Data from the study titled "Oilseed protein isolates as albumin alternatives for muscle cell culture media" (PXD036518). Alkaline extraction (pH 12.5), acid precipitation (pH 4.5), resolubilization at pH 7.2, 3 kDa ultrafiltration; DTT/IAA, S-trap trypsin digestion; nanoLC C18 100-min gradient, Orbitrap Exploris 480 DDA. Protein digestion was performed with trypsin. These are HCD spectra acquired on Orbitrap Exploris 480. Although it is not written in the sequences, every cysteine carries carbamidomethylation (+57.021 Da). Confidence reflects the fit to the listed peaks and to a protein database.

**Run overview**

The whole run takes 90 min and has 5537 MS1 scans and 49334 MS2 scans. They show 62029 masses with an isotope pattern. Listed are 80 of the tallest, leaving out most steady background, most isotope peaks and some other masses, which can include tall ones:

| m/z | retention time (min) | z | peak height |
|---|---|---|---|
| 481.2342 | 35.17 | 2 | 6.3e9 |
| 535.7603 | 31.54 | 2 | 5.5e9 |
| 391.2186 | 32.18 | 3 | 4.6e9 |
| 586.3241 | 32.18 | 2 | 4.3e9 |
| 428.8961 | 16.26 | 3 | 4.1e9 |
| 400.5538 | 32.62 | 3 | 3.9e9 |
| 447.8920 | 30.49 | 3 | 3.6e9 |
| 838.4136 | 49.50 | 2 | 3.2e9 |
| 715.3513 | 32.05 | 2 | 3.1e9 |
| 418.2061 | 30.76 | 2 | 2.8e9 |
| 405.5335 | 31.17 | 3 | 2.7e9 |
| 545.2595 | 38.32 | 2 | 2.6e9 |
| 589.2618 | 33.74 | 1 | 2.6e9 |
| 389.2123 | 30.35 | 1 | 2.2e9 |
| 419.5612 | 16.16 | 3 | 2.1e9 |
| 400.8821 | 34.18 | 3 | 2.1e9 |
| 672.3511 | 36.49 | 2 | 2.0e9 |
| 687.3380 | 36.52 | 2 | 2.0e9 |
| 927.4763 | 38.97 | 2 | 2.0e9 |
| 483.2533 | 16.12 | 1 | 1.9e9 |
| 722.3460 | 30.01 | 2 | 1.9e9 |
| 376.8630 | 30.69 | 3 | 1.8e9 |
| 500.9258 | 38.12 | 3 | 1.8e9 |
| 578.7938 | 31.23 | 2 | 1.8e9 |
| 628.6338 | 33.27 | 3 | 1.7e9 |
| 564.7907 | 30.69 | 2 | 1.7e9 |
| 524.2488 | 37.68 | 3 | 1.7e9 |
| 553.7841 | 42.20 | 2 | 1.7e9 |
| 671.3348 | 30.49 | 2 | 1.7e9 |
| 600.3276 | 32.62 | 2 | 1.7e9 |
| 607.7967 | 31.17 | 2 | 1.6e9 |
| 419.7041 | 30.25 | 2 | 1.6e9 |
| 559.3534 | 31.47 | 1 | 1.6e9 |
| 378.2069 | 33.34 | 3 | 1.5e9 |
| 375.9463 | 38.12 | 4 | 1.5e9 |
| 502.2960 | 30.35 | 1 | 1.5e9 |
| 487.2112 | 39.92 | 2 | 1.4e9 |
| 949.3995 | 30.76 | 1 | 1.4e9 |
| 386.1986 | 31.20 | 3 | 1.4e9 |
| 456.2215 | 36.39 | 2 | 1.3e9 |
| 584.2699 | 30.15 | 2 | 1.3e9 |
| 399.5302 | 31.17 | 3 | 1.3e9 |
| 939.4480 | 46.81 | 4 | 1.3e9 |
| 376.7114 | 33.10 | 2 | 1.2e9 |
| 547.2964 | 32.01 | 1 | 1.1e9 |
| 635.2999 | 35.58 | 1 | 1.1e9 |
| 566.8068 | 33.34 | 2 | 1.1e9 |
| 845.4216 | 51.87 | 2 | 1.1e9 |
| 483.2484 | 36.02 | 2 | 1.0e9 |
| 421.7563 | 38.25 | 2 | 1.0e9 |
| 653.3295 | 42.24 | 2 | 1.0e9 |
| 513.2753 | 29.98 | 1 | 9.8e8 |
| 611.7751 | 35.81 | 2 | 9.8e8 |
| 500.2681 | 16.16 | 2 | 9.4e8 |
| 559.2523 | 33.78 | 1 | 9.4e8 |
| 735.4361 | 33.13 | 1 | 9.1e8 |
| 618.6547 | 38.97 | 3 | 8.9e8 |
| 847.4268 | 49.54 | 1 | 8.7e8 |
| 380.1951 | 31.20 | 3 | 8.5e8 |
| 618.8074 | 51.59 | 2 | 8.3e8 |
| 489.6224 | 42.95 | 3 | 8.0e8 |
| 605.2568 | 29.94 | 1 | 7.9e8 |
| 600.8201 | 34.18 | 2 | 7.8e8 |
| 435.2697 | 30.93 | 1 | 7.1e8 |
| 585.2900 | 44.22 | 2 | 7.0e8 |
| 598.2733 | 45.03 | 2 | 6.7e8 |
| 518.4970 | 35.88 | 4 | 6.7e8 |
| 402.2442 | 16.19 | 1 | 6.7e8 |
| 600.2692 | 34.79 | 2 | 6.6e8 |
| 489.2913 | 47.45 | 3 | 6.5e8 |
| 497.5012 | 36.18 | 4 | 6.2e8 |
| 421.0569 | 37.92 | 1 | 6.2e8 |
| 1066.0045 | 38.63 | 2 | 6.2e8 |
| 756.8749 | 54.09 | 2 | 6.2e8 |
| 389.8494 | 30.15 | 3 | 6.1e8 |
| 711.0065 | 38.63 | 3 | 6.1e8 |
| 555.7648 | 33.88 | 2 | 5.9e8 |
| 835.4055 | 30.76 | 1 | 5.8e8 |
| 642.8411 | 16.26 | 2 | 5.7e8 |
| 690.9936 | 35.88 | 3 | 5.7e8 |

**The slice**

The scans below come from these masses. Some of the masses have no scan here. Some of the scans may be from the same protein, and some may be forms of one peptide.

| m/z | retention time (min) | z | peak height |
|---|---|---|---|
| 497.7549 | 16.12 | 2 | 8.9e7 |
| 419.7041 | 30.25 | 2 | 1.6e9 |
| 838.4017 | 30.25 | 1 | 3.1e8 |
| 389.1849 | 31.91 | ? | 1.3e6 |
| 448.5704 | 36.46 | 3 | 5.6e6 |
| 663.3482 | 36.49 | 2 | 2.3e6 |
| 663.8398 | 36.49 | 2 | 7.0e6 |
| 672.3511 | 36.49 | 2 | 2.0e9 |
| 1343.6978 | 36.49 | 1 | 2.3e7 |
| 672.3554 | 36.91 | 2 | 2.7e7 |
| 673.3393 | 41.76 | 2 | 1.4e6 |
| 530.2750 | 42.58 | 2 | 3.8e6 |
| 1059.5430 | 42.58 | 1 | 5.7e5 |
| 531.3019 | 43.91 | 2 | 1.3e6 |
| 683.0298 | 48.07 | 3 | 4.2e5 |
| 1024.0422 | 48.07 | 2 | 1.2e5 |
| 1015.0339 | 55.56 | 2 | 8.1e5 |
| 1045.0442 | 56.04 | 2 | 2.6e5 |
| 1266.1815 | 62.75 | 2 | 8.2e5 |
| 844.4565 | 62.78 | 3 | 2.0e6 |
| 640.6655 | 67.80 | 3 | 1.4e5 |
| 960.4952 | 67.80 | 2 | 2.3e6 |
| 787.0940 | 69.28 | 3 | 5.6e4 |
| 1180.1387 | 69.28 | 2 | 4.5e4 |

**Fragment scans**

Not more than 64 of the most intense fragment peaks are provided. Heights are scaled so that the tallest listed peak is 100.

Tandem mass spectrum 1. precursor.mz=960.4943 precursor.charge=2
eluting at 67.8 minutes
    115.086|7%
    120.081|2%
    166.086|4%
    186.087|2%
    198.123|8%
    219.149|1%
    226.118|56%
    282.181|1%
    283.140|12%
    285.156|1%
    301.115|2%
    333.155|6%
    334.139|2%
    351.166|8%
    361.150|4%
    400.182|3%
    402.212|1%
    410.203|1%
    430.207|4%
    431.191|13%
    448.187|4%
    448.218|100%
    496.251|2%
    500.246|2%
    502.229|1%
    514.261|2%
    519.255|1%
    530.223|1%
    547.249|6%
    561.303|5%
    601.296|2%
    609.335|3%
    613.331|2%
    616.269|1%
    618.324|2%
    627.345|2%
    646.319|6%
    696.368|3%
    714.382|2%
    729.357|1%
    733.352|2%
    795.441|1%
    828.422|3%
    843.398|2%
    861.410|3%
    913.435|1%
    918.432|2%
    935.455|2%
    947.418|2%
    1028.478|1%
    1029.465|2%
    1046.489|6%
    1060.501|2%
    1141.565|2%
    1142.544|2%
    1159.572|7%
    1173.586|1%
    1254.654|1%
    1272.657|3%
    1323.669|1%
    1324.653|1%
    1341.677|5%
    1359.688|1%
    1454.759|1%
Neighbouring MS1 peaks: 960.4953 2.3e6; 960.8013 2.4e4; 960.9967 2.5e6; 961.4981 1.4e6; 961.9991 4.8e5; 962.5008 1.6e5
Proposed peptide: VFDGQVSQGQLLSIPQGF
Estimated confidence: very high
From: Cruciferin (CRUA, P11090) (or a close relative)
Peak assignments: 120.081 = F immonium, 166.086 = y1, 186.087 = GQ internal, 198.123 = PQ-CO internal, 219.149 = a2, 226.118 = PQ internal, 283.140 = PQG internal, 285.156 = GQV internal, 301.115 = DGQ internal, 333.155 = y3-H2O, 334.139 = y3-NH3, 351.166 = y3, 400.182 = DGQV internal, 430.207 = y4-H2O, 431.191 = y4-NH3, 448.218 = y4, 519.255 = a5, 530.223 = b5-NH3, 547.249 = b5, 561.303 = y5, 618.324 = a6, 646.319 = b6, 733.352 = b7, 843.398 = b8-H2O, 861.410 = b8, 918.432 = b9, 1028.478 = b10-H2O, 1029.465 = b10-NH3, 1046.489 = b10, 1141.565 = b11-H2O, 1142.544 = b11-NH3, 1159.572 = b11, 1254.654 = b12-H2O, 1272.657 = b12, 1341.677 = b13-H2O, 1359.688 = b13, 1454.759 = b14-H2O

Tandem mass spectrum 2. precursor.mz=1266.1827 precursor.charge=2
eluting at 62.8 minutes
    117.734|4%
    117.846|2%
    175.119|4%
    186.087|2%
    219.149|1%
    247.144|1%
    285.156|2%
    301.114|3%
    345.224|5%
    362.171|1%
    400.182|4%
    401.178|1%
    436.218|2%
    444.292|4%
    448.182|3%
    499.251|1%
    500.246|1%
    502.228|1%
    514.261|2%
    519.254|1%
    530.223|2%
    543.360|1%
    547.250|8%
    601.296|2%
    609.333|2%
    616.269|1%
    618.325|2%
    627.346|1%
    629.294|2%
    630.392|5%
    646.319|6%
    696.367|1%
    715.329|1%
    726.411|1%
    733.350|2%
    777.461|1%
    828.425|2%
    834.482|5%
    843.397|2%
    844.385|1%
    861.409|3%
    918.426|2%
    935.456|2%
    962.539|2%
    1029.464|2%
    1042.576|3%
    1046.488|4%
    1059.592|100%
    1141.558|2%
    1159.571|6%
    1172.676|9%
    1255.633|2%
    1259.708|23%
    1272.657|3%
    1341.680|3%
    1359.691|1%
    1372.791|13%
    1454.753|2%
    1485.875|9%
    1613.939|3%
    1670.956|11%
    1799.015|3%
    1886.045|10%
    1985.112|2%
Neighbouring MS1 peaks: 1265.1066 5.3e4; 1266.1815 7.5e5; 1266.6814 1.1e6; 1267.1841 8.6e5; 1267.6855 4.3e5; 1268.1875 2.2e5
Compared with scan 1, the neutral mass is about 611.38 Da heavier. The peaks in common include scan 1's b6, b7, b8, b9, b10, b11, b12 and b13. Moved by the same mass: scan 1's y1 to 777.461 (y6 here), y3 to 962.539 (y8 here), y4 to 1059.592 (y9 here), y5 to 1172.676 (y10 here).
Proposed peptide: VFDGQVSQGQLLSIPQGFSVVK[Acetyl]R
Estimated confidence: high
From: Cruciferin (CRUA, P11090) (or a close relative)
Peak assignments: 175.119 = y1, 186.087 = GQ internal, 219.149 = a2, 247.144 = b2, 285.156 = GQV internal, 301.114 = DGQ internal, 345.224 = y2, 362.171 = b3, 400.182 = DGQV internal, 401.178 = b4-H2O, 444.292 = y3, 448.182 = FDGQ internal, 519.254 = a5, 530.223 = b5-NH3, 543.360 = y4, 547.250 = b5, 618.325 = a6, 629.294 = b6-NH3, 630.392 = y5, 646.319 = b6, 733.350 = b7, 777.461 = y6, 834.482 = y7, 843.397 = b8-H2O, 844.385 = b8-NH3, 861.409 = b8, 918.426 = b9, 962.539 = y8, 1029.464 = b10-NH3, 1046.488 = b10, 1059.592 = y9, 1141.558 = b11-H2O, 1159.571 = b11, 1172.676 = y10, 1255.633 = b12-NH3, 1259.708 = y11, 1272.657 = b12, 1341.680 = b13-H2O, 1359.691 = b13, 1372.791 = y12, 1454.753 = b14-H2O, 1485.875 = y13, 1613.939 = y14, 1670.956 = y15, 1799.015 = y16, 1886.045 = y17, 1985.112 = y18

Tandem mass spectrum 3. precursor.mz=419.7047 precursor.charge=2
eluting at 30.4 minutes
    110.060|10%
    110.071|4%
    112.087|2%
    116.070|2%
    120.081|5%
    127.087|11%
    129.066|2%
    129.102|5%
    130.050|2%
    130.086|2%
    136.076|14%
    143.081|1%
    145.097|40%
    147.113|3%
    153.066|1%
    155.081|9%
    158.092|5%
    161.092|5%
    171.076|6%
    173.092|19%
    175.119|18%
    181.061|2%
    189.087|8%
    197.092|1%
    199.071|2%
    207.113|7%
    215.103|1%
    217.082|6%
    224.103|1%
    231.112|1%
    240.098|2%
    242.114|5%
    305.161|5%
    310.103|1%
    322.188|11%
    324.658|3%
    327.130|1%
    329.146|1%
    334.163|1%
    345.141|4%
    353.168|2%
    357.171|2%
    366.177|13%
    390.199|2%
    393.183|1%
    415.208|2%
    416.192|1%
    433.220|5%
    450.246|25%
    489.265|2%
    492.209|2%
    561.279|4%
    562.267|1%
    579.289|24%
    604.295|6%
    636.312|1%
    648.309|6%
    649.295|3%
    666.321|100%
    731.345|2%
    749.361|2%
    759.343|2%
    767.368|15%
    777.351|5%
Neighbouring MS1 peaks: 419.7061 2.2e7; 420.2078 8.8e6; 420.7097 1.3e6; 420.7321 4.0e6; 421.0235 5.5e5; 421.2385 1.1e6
Proposed peptide: ATSEQFR
Estimated confidence: very high
From: Cruciferin (CRUA, P11090) (or a close relative)
Peak assignments: 112.087 = R-NH3 immonium, 120.081 = F immonium, 145.097 = a2, 155.081 = b2-H2O, 158.092 = y1-NH3, 161.092 = TS-CO internal, 171.076 = TS-H2O internal, 173.092 = b2, 175.119 = y1, 189.087 = TS internal, 199.071 = SE-H2O internal, 217.082 = SE internal, 242.114 = b3-H2O, 305.161 = y2-NH3, 322.188 = y2, 324.658 = y5-H2O^2, 327.130 = SEQ-H2O internal, 345.141 = SEQ internal, 433.220 = y3-NH3, 450.246 = y3, 492.209 = SEQF internal, 561.279 = y4-H2O, 562.267 = y4-NH3, 579.289 = y4, 648.309 = y5-H2O, 649.295 = y5-NH3, 666.321 = y5, 749.361 = y6-H2O, 767.368 = y6

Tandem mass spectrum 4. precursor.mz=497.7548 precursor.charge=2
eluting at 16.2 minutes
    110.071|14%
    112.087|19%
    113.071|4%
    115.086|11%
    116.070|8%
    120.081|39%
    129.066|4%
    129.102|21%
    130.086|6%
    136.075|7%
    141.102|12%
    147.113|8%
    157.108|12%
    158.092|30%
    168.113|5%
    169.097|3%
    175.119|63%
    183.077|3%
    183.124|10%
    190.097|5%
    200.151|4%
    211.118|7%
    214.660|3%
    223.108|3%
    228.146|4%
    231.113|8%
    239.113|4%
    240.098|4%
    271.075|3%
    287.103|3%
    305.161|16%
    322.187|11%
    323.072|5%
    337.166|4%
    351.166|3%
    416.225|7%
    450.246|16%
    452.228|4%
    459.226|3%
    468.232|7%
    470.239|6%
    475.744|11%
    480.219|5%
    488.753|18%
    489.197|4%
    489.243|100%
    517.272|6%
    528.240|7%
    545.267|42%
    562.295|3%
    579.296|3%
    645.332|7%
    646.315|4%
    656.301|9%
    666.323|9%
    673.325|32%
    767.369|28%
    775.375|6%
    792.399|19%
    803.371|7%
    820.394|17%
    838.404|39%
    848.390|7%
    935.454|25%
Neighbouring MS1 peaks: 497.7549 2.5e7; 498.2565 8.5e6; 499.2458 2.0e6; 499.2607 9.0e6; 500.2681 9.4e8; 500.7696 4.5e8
Relative to scan 3, the neutral mass is about 156.10 Da heavier. Recurring here: scan 3's y1, y2, y3, y5 and y6.
Proposed peptide: RATSEQFR
Estimated confidence: very high
From: Cruciferin (CRUA, P11090) (or a close relative)
Peak assignments: 112.087 = R-NH3 immonium, 120.081 = F immonium, 157.108 = y1-H2O, 158.092 = y1-NH3, 175.119 = y1, 200.151 = a2, 211.118 = b2-NH3, 228.146 = b2, 305.161 = y2-NH3, 322.187 = y2, 337.166 = b6^2, 416.225 = b4, 450.246 = y3, 488.753 = p-H2O^2, 489.243 = p-NH3^2, 517.272 = a5, 528.240 = b5-NH3, 545.267 = b5, 645.332 = a6, 656.301 = b6-NH3, 666.323 = y5, 673.325 = b6, 767.369 = y6, 792.399 = a7, 803.371 = b7-NH3, 820.394 = b7, 838.404 = y7

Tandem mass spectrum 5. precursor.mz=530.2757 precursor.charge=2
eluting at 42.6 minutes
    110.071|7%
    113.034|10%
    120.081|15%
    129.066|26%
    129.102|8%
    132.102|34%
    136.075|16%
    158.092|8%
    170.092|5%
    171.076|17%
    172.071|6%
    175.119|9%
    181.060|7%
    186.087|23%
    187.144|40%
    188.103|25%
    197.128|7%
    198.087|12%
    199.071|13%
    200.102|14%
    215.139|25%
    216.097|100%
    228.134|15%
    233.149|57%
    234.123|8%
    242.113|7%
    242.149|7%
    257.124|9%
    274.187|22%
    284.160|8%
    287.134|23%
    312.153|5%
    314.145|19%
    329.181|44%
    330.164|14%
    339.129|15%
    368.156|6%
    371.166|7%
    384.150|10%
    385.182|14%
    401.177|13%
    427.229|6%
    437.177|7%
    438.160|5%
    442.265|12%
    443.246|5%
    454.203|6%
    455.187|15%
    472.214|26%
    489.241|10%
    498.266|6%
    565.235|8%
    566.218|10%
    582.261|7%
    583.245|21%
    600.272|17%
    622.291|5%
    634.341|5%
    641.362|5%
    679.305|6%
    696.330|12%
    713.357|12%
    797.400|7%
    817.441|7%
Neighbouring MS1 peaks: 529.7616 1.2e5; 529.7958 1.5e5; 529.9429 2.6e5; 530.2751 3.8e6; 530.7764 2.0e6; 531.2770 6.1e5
Proposed peptide: TNANAQINTL
Estimated confidence: very high
From: Cruciferin (CRUA, P11090) (or a close relative)
Peak assignments: 132.102 = y1, 158.092 = NA-CO internal, 186.087 = NA internal, 188.103 = a2, 198.087 = b2-H2O, 199.071 = b2-NH3, 200.102 = AQ internal, 215.139 = y2-H2O, 216.097 = b2, 228.134 = IN internal, 233.149 = y2, 242.149 = QI internal, 257.124 = ANA internal, 287.134 = b3, 314.145 = NAQ internal, 329.181 = y3-H2O, 330.164 = y3-NH3, 371.166 = NANA internal, 384.150 = b4-NH3, 385.182 = ANAQ internal, 401.177 = b4, 427.229 = NAQI internal, 442.265 = y4-H2O, 443.246 = y4-NH3, 454.203 = b5-H2O, 455.187 = b5-NH3, 472.214 = b5, 582.261 = b6-H2O, 583.245 = b6-NH3, 600.272 = b6, 641.362 = y6-H2O, 696.330 = b7-NH3, 713.357 = b7

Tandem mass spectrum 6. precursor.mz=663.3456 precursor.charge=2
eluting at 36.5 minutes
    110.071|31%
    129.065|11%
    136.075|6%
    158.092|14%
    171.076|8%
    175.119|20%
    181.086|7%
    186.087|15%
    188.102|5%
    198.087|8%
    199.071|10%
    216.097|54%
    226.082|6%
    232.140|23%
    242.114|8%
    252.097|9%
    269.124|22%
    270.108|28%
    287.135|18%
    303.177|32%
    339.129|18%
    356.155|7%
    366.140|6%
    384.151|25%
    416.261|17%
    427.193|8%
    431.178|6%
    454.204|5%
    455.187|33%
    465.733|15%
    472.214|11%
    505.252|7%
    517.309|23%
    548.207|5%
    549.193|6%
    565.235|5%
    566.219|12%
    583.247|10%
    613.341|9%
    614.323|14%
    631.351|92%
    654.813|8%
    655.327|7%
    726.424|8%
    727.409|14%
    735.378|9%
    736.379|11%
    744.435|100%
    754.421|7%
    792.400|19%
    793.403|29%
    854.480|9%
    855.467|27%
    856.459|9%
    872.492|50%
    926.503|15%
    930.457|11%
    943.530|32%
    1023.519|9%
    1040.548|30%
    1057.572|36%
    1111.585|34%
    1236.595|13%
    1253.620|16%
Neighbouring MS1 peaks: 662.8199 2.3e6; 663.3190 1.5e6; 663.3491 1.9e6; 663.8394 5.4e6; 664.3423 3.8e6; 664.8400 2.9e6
Proposed peptide: not identified

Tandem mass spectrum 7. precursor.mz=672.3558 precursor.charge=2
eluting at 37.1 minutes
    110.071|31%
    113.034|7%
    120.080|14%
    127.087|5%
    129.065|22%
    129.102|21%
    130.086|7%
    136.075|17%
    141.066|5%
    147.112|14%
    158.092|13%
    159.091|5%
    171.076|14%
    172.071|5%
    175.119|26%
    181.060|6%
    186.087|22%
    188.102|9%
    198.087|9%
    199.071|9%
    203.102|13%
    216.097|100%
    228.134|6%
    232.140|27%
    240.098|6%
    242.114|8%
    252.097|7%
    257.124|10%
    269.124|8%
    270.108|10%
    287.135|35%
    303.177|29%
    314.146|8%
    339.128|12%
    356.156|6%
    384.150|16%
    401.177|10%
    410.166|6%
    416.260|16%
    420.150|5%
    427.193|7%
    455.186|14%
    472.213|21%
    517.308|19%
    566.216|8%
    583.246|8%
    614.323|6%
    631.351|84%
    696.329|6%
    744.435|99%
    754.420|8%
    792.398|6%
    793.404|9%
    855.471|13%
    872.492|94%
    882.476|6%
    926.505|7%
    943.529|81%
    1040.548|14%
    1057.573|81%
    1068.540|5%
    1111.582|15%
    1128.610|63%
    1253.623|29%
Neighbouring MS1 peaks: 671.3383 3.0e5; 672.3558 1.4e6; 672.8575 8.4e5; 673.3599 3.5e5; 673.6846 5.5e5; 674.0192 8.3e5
Relative to scan 5, the neutral mass is about 284.16 Da heavier. Recurring here: scan 5's b2, b3, b4 and b5. Moved by the same mass: that scan's y1 to 416.260 (y4 here), y2 to 517.308 (y5 here).
Proposed peptide: TNANAQINTLAGR
Estimated confidence: very high
From: Cruciferin (CRUA, P11090) (or a close relative)
Peak assignments: 129.065 = AG internal, 158.092 = y1-NH3, 175.119 = y1, 186.087 = NA internal, 188.102 = a2, 198.087 = b2-H2O, 199.071 = b2-NH3, 216.097 = b2, 228.134 = IN internal, 232.140 = y2, 257.124 = ANA internal, 269.124 = b3-H2O, 270.108 = b3-NH3, 287.135 = b3, 303.177 = y3, 314.146 = NAQ internal, 384.150 = b4-NH3, 401.177 = b4, 416.260 = y4, 455.186 = b5-NH3, 472.213 = b5, 517.308 = y5, 583.246 = b6-NH3, 614.323 = y6-NH3, 631.351 = y6, 696.329 = b7-NH3, 744.435 = y7, 855.471 = y8-NH3, 872.492 = y8, 926.505 = y9-NH3, 943.529 = y9, 1040.548 = y10-NH3, 1057.573 = y10, 1111.582 = y11-NH3, 1128.610 = y11

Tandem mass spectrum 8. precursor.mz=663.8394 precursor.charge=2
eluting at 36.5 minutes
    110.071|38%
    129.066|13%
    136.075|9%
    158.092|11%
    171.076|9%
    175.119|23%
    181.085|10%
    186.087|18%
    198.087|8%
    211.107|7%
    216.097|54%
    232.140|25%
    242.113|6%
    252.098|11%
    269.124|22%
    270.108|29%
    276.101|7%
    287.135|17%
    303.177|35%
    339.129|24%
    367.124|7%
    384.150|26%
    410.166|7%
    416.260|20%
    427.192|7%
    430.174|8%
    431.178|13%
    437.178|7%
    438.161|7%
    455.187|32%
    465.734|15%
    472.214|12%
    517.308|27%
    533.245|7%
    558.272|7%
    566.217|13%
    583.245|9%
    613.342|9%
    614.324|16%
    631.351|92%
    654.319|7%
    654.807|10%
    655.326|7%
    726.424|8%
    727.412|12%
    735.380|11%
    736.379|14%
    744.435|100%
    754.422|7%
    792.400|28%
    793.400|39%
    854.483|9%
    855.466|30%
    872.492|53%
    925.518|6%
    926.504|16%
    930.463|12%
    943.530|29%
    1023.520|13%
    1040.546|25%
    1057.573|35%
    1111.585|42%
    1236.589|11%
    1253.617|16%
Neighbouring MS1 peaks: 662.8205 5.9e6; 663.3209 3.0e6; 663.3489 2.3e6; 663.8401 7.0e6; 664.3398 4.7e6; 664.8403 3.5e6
Against scan 7, the neutral mass is about 17.03 Da lighter. Shared peaks include scan 7's y2, y3, y4, y5, y6, y7, y8 and y9. Shifted by that mass: that scan's b4 to 384.150, b5 to 455.187, y10 to 1040.546, y11 to 1111.585.
Proposed peptide: TNAN[Ammonia-loss]AQINTLAGR
Estimated confidence: moderate
From: Cruciferin (CRUA, P11090) (or a close relative), if the peptide is right
Peak assignments: 129.066 = AG internal, 158.092 = y1-NH3, 175.119 = y1, 186.087 = NA internal, 198.087 = b2-H2O, 216.097 = b2, 232.140 = y2, 269.124 = b3-H2O, 270.108 = b3-NH3, 287.135 = b3, 303.177 = y3, 367.124 = b4-NH3, 384.150 = b4, 416.260 = y4, 427.192 = a5, 437.178 = b5-H2O, 438.161 = b5-NH3, 455.187 = b5, 517.308 = y5, 566.217 = b6-NH3, 583.245 = b6, 613.342 = y6-H2O, 614.324 = y6-NH3, 631.351 = y6, 655.326 = p-NH3^2, 726.424 = y7-H2O, 727.412 = y7-NH3, 744.435 = y7, 854.483 = y8-H2O, 855.466 = y8-NH3, 872.492 = y8, 925.518 = y9-H2O, 926.504 = y9-NH3, 943.530 = y9, 1023.520 = y10-NH3, 1040.546 = y10, 1111.585 = y11

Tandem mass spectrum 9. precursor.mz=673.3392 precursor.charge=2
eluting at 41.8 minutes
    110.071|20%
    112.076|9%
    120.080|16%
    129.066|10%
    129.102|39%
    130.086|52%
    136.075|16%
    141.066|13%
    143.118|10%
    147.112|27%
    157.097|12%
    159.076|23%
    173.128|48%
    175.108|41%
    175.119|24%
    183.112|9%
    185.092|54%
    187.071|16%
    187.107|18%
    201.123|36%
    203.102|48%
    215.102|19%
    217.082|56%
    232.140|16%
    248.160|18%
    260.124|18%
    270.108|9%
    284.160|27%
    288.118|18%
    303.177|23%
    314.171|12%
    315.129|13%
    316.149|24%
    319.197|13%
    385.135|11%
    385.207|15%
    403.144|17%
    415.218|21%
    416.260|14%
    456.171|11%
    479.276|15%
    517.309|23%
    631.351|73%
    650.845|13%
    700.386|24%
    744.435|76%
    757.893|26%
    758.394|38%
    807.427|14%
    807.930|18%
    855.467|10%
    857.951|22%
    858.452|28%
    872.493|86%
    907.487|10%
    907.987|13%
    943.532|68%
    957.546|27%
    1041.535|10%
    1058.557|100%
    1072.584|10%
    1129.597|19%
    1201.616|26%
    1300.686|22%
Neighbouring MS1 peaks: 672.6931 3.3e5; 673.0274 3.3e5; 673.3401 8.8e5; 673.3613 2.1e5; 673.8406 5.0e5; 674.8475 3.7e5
Compared with scan 7, the neutral mass is about 1.97 Da heavier. The peaks in common include scan 7's y2, y3, y4, y5, y6, y7, y8 and y9. Moved by the same mass: that scan's b4 to 403.144.
Proposed peptide: TN[Deamidated]AN[Deamidated]AQINTLAGR
Estimated confidence: very high
From: Cruciferin (CRUA, P11090) (or a close relative)
Peak assignments: 129.066 = AG internal, 159.076 = N[Deamidated]A-CO internal, 175.119 = y1, 187.071 = N[Deamidated]A internal, 217.082 = b2, 232.140 = y2, 260.124 = a3, 270.108 = b3-H2O, 288.118 = b3, 303.177 = y3, 315.129 = N[Deamidated]AQ internal, 385.135 = b4-H2O, 403.144 = b4, 416.260 = y4, 456.171 = b5-H2O, 517.309 = y5, 631.351 = y6, 744.435 = y7, 855.467 = y8-NH3, 872.493 = y8, 943.532 = y9, 1041.535 = y10-NH3, 1058.557 = y10, 1129.597 = y11

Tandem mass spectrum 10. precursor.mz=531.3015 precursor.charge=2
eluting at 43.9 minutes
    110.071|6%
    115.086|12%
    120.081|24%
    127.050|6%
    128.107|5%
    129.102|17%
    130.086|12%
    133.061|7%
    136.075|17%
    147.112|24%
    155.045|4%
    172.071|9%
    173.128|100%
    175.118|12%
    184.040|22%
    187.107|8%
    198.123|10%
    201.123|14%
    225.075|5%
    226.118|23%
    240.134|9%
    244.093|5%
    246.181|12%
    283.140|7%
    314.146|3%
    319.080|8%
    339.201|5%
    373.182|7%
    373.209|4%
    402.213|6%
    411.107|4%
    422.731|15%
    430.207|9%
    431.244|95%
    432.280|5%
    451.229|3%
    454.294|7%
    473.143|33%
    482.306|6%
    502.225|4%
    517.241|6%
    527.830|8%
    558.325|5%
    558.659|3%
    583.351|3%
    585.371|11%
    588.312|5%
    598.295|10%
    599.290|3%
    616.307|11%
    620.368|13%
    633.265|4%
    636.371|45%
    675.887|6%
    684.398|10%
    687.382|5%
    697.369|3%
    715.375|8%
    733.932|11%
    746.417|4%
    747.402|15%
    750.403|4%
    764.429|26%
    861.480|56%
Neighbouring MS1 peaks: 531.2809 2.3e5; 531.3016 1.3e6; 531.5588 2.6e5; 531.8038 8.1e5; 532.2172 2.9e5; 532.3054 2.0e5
Proposed peptide: SIPQGFSVVK
Estimated confidence: very high
From: Cruciferin (CRUA, P11090) (or a close relative)
Peak assignments: 120.081 = F immonium, 129.102 = y1-H2O, 130.086 = y1-NH3, 147.112 = y1, 173.128 = a2, 187.107 = SV internal, 198.123 = PQ-CO internal, 201.123 = b2, 226.118 = PQ internal, 246.181 = y2, 283.140 = PQG internal, 339.201 = IPQ internal, 422.731 = y8-NH3^2, 430.207 = PQGF internal, 431.244 = y8^2, 432.280 = y4, 517.241 = PQGFS internal, 616.307 = PQGFSV internal, 636.371 = y6, 746.417 = y7-H2O, 747.402 = y7-NH3, 764.429 = y7, 861.480 = y8

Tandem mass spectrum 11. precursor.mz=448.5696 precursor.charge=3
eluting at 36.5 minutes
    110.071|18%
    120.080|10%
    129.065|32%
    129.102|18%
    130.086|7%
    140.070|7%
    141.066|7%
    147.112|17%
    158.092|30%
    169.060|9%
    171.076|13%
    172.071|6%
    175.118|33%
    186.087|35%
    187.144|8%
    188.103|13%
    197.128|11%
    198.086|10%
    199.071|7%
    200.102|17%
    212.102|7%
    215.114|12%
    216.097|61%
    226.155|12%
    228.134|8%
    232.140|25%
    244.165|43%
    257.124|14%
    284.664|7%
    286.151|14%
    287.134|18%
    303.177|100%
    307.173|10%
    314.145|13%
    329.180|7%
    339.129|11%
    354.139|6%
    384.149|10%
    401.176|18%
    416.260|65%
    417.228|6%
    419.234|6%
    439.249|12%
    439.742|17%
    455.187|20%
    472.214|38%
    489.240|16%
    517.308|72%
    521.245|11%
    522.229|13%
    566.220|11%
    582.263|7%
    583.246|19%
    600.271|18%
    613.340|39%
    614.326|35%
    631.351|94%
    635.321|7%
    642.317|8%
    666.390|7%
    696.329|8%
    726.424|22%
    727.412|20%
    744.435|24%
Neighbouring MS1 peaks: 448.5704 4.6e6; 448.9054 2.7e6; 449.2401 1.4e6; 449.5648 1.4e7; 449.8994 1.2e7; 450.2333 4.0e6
Same neutral mass as scan 7, in a different charge state. Shared peaks include scan 7's b5, y1, y2, y3, y4, y5, y6 and y7.
Proposed peptide: TNANAQINTLAGR
Estimated confidence: very high
From: Cruciferin (CRUA, P11090) (or a close relative)
Peak assignments: 129.065 = AG internal, 158.092 = y1-NH3, 175.118 = y1, 186.087 = NA internal, 188.103 = a2, 198.086 = b2-H2O, 199.071 = b2-NH3, 200.102 = AQ internal, 215.114 = y2-NH3, 216.097 = b2, 228.134 = IN internal, 232.140 = y2, 257.124 = ANA internal, 286.151 = y3-NH3, 287.134 = b3, 303.177 = y3, 307.173 = y6-H2O^2, 314.145 = NAQ internal, 329.180 = INT internal, 384.149 = b4-NH3, 401.176 = b4, 416.260 = y4, 455.187 = b5-NH3, 472.214 = b5, 517.308 = y5, 582.263 = b6-H2O, 583.246 = b6-NH3, 600.271 = b6, 613.340 = y6-H2O, 614.326 = y6-NH3, 631.351 = y6, 696.329 = b7-NH3, 726.424 = y7-H2O, 727.412 = y7-NH3, 744.435 = y7

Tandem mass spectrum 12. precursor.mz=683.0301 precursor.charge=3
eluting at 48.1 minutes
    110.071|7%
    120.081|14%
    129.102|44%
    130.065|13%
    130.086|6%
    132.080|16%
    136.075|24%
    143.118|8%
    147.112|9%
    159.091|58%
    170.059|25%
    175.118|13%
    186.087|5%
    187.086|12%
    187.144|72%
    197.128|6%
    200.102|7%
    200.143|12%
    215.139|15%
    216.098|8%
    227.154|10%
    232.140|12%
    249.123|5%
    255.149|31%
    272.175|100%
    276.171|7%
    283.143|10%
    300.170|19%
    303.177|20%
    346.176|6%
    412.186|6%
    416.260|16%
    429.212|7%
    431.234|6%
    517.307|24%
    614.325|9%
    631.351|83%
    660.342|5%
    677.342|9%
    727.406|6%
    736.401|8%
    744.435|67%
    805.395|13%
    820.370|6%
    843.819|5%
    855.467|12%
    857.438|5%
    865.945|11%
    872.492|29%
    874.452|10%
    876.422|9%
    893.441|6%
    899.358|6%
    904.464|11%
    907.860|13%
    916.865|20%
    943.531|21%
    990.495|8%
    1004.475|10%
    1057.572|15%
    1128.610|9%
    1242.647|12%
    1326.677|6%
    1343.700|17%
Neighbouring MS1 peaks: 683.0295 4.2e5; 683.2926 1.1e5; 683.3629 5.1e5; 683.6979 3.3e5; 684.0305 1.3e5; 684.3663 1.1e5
Compared with scan 7, this peptide measures about 703.37 Da heavier. The peaks in common include that scan's y4, y5, y6, y7, y8, y9, y10 and y11. Moved by the same mass: scan 7's b3 to 990.495 (b8 here).
Proposed peptide: WIEFKTNANAQINTLAGR
Estimated confidence: very high
From: Cruciferin (CRUA, P11090) (or a close relative)
Peak assignments: 120.081 = F immonium, 159.091 = W immonium, 175.118 = y1, 186.087 = NA internal, 187.144 = TL-CO internal, 197.128 = TL-H2O internal, 200.102 = AQ internal, 215.139 = TL internal, 216.098 = TN internal, 232.140 = y2, 272.175 = a2, 276.171 = FK internal, 300.170 = b2, 303.177 = y3, 416.260 = y4, 429.212 = b3, 517.307 = y5, 614.325 = y6-NH3, 631.351 = y6, 727.406 = y7-NH3, 736.401 = y14^2, 744.435 = y7, 855.467 = y8-NH3, 865.945 = y16-NH3^2, 872.492 = y8, 874.452 = y16^2, 943.531 = y9, 990.495 = b8, 1057.572 = y10, 1128.610 = y11, 1242.647 = y12, 1326.677 = y13-NH3, 1343.700 = y13

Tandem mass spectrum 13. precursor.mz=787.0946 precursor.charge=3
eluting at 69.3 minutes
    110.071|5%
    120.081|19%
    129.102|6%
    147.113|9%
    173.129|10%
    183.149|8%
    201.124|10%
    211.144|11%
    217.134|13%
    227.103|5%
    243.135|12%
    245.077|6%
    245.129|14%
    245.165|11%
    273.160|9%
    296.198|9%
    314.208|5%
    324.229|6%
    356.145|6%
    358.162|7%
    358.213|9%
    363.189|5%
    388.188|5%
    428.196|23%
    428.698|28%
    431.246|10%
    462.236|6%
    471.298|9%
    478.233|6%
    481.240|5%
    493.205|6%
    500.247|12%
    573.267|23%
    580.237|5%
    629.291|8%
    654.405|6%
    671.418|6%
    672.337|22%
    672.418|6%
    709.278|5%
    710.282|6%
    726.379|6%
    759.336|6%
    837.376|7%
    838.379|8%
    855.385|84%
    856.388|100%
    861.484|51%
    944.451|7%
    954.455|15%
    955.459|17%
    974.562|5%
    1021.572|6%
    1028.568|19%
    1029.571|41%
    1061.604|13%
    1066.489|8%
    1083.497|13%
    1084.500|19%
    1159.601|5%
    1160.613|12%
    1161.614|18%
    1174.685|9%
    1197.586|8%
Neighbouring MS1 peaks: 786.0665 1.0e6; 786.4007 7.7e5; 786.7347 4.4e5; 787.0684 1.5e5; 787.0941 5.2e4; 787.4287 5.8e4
Compared with scan 10, this peptide measures about 1297.67 Da heavier. The peaks in common include that scan's y1, y8 and y8^2.
Proposed peptide: [Delta:H(2)C(2)]-VFDGQVSQGQLLSIPQGFSVVK
Estimated confidence: high
From: Cruciferin (CRUA, P11090) (or a close relative)
Peak assignments: 120.081 = F immonium, 129.102 = y1-H2O, 147.113 = y1, 173.129 = y3^2, 245.165 = a2, 273.160 = b2, 296.198 = LLS-H2O internal, 314.208 = LLS internal, 388.188 = b3, 431.246 = y8^2, 573.267 = b5, 672.337 = b6, 861.484 = y8, 944.451 = b9, 974.562 = y9, 1061.604 = y10, 1174.685 = y11

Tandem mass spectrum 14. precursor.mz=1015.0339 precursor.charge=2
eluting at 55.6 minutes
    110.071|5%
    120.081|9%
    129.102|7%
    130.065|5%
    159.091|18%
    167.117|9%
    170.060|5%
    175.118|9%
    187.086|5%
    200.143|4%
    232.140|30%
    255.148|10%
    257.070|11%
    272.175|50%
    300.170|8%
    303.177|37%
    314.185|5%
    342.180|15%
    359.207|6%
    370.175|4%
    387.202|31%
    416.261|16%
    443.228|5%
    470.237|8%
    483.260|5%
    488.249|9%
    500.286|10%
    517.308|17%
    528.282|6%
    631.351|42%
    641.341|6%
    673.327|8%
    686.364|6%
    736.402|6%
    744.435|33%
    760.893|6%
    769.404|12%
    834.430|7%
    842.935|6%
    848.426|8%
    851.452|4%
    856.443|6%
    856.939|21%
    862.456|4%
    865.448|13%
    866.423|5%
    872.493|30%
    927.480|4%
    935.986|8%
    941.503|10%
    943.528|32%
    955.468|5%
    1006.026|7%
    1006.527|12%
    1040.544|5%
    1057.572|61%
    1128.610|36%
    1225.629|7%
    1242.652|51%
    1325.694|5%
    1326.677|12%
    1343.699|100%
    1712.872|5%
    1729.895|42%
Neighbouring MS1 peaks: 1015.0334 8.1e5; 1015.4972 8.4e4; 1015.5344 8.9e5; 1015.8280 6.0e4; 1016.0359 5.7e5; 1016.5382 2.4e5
Against scan 12, this peptide measures about 18.02 Da lighter. The peaks in common include that scan's y7, y8, y9, y10, y11, y12, y13 and y14^2. Shifted by that mass, divided by the ion's charge: scan 12's y16^2 to 865.448.
Proposed peptide: WIE[Dehydrated]FKTNANAQINTLAGR
Estimated confidence: moderate
From: Cruciferin (CRUA, P11090) (or a close relative), if the peptide is right
Peak assignments: 120.081 = F immonium, 159.091 = W immonium, 175.118 = y1, 232.140 = y2, 272.175 = a2, 300.170 = b2, 303.177 = y3, 387.202 = E[Dehydrated]FK internal, 416.261 = y4, 488.249 = E[Dehydrated]FKT internal, 500.286 = y5-NH3, 517.308 = y5, 631.351 = y6, 686.364 = b5, 736.402 = y14^2, 744.435 = y7, 769.404 = b6-H2O, 856.443 = y16-H2O^2, 856.939 = y16-NH3^2, 865.448 = y16^2, 872.493 = y8, 943.528 = y9, 955.468 = b8-NH3, 1006.026 = p-H2O^2, 1006.527 = p-NH3^2, 1040.544 = y10-NH3, 1057.572 = y10, 1128.610 = y11, 1225.629 = y12-NH3, 1242.652 = y12, 1325.694 = y13-H2O, 1326.677 = y13-NH3, 1343.699 = y13, 1712.872 = y16-NH3, 1729.895 = y16

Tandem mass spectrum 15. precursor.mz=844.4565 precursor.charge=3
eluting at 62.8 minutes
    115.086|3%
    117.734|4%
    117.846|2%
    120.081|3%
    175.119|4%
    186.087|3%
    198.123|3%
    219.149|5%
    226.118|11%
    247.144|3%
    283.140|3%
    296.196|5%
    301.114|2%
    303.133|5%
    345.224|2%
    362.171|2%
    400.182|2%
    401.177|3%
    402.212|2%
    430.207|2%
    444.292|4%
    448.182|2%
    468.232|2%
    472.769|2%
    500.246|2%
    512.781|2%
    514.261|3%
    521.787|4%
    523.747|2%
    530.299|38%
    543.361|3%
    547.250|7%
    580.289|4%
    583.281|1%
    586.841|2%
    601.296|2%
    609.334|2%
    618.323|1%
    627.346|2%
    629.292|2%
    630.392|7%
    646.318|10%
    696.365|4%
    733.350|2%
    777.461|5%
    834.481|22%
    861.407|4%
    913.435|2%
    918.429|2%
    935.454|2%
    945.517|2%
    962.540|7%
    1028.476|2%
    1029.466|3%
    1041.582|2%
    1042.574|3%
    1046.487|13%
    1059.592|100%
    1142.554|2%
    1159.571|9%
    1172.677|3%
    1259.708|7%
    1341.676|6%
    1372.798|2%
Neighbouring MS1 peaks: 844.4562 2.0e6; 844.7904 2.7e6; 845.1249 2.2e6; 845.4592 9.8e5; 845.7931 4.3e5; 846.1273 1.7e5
The same neutral mass as scan 2, at another charge and at about the same time. The peaks in common include scan 2's y5, y6, y7, y8, y9, y10, y11 and y12.
Proposed peptide: VFDGQVSQGQLLSIPQGFSVVK[Acetyl]R
Estimated confidence: high
From: Cruciferin (CRUA, P11090) (or a close relative)
Peak assignments: 120.081 = F immonium, 175.119 = y1, 186.087 = GQ internal, 198.123 = PQ-CO internal, 219.149 = a2, 226.118 = PQ internal, 247.144 = b2, 283.140 = PQG internal, 301.114 = DGQ internal, 345.224 = y2, 362.171 = b3, 400.182 = DGQV internal, 401.177 = b4-H2O, 430.207 = PQGF internal, 444.292 = y3, 448.182 = FDGQ internal, 472.769 = y8-H2O^2, 521.787 = y9-NH3^2, 530.299 = y9^2, 543.361 = y4, 547.250 = b5, 586.841 = y10^2, 618.323 = a6, 629.292 = b6-NH3, 630.392 = y5, 646.318 = b6, 733.350 = b7, 777.461 = y6, 834.481 = y7, 861.407 = b8, 918.429 = b9, 945.517 = y8-NH3, 962.540 = y8, 1028.476 = b10-H2O, 1029.466 = b10-NH3, 1041.582 = y9-H2O, 1042.574 = y9-NH3, 1046.487 = b10, 1059.592 = y9, 1142.554 = b11-NH3, 1159.571 = b11, 1172.677 = y10, 1259.708 = y11, 1341.676 = b13-H2O, 1372.798 = y12

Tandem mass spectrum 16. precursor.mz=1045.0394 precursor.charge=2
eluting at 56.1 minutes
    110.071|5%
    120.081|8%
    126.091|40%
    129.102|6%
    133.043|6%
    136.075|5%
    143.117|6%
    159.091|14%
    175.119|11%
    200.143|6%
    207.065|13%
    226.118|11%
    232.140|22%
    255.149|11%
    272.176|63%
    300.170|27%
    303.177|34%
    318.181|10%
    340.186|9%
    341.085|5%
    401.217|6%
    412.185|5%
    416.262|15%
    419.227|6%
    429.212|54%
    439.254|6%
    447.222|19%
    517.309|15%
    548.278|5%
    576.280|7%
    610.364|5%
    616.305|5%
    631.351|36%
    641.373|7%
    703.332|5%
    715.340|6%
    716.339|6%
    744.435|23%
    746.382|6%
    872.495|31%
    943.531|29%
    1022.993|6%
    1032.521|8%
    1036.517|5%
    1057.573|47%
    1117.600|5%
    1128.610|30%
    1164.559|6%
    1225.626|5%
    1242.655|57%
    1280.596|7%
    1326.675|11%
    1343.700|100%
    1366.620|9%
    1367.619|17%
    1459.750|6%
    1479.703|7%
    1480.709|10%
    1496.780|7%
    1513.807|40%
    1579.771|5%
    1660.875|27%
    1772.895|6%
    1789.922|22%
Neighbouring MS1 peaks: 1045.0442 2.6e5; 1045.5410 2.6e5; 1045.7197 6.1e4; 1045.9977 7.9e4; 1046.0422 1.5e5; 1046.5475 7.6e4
Relative to scan 12, this peptide measures about 42.00 Da heavier. The peaks in common include scan 12's y6, y7, y8, y9, y10, y11, y12 and y13.
Proposed peptide: WIEFK[Acetyl]TNANAQINTLAGR
Estimated confidence: high
From: Cruciferin (CRUA, P11090) (or a close relative)
Peak assignments: 120.081 = F immonium, 126.091 = K(ac)-NH3 immonium, 143.117 = K(ac) immonium, 159.091 = W immonium, 175.119 = y1, 232.140 = y2, 272.176 = a2, 300.170 = b2, 303.177 = y3, 318.181 = FK[Acetyl] internal, 401.217 = a3, 416.262 = y4, 419.227 = FK[Acetyl]T internal, 429.212 = b3, 447.222 = EFK[Acetyl] internal, 517.309 = y5, 576.280 = b4, 631.351 = y6, 744.435 = y7, 746.382 = b5, 872.495 = y8, 943.531 = y9, 1032.521 = b8, 1057.573 = y10, 1128.610 = y11, 1225.626 = y12-NH3, 1242.655 = y12, 1326.675 = y13-NH3, 1343.700 = y13, 1496.780 = y14-NH3, 1513.807 = y14, 1660.875 = y15, 1772.895 = y16-NH3, 1789.922 = y16

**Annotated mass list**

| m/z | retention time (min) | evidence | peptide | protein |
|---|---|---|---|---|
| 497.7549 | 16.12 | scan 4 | RATSEQFR | CRUA (or a close relative) |
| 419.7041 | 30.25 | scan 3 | ATSEQFR | CRUA (or a close relative) |
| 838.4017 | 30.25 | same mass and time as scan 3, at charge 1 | ATSEQFR | CRUA (or a close relative) |
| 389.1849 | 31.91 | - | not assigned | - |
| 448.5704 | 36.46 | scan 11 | TNANAQINTLAGR | CRUA (or a close relative) |
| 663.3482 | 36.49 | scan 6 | not assigned | - |
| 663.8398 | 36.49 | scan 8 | TNAN[Ammonia-loss]AQINTLAGR (uncertain) | CRUA (or a close relative), if the peptide is right |
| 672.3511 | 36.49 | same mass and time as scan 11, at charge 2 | TNANAQINTLAGR | CRUA (or a close relative) |
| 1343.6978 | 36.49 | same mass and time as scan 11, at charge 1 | TNANAQINTLAGR | CRUA (or a close relative) |
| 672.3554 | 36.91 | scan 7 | TNANAQINTLAGR | CRUA (or a close relative) |
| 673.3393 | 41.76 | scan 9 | TN[Deamidated]AN[Deamidated]AQINTLAGR | CRUA (or a close relative) |
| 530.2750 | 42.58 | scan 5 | TNANAQINTL | CRUA (or a close relative) |
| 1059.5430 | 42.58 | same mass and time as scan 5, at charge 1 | TNANAQINTL | CRUA (or a close relative) |
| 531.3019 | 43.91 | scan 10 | SIPQGFSVVK | CRUA (or a close relative) |
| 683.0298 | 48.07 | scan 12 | WIEFKTNANAQINTLAGR | CRUA (or a close relative) |
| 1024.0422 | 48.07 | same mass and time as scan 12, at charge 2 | WIEFKTNANAQINTLAGR | CRUA (or a close relative) |
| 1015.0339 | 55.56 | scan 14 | WIE[Dehydrated]FKTNANAQINTLAGR (uncertain) | CRUA (or a close relative), if the peptide is right |
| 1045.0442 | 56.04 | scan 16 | WIEFK[Acetyl]TNANAQINTLAGR | CRUA (or a close relative) |
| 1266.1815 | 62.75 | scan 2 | VFDGQVSQGQLLSIPQGFSVVK[Acetyl]R | CRUA (or a close relative) |
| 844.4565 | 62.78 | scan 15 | VFDGQVSQGQLLSIPQGFSVVK[Acetyl]R | CRUA (or a close relative) |
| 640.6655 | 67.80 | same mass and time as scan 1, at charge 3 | VFDGQVSQGQLLSIPQGF | CRUA (or a close relative) |
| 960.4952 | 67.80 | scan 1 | VFDGQVSQGQLLSIPQGF | CRUA (or a close relative) |
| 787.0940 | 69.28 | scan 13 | [Delta:H(2)C(2)]-VFDGQVSQGQLLSIPQGFSVVK | CRUA (or a close relative) |
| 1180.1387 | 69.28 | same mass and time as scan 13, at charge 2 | [Delta:H(2)C(2)]-VFDGQVSQGQLLSIPQGFSVVK | CRUA (or a close relative) |

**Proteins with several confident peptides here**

- Scans 1, 2, 3, 4, 5, 7, 9, 10, 11, 12, 13, 15 and 16: 9 peptides of Cruciferin (CRUA, P11090). These scans cover residues 389-436 of its 488 residues. Each could also come from a close relative. Scans 8 and 14 may belong here too.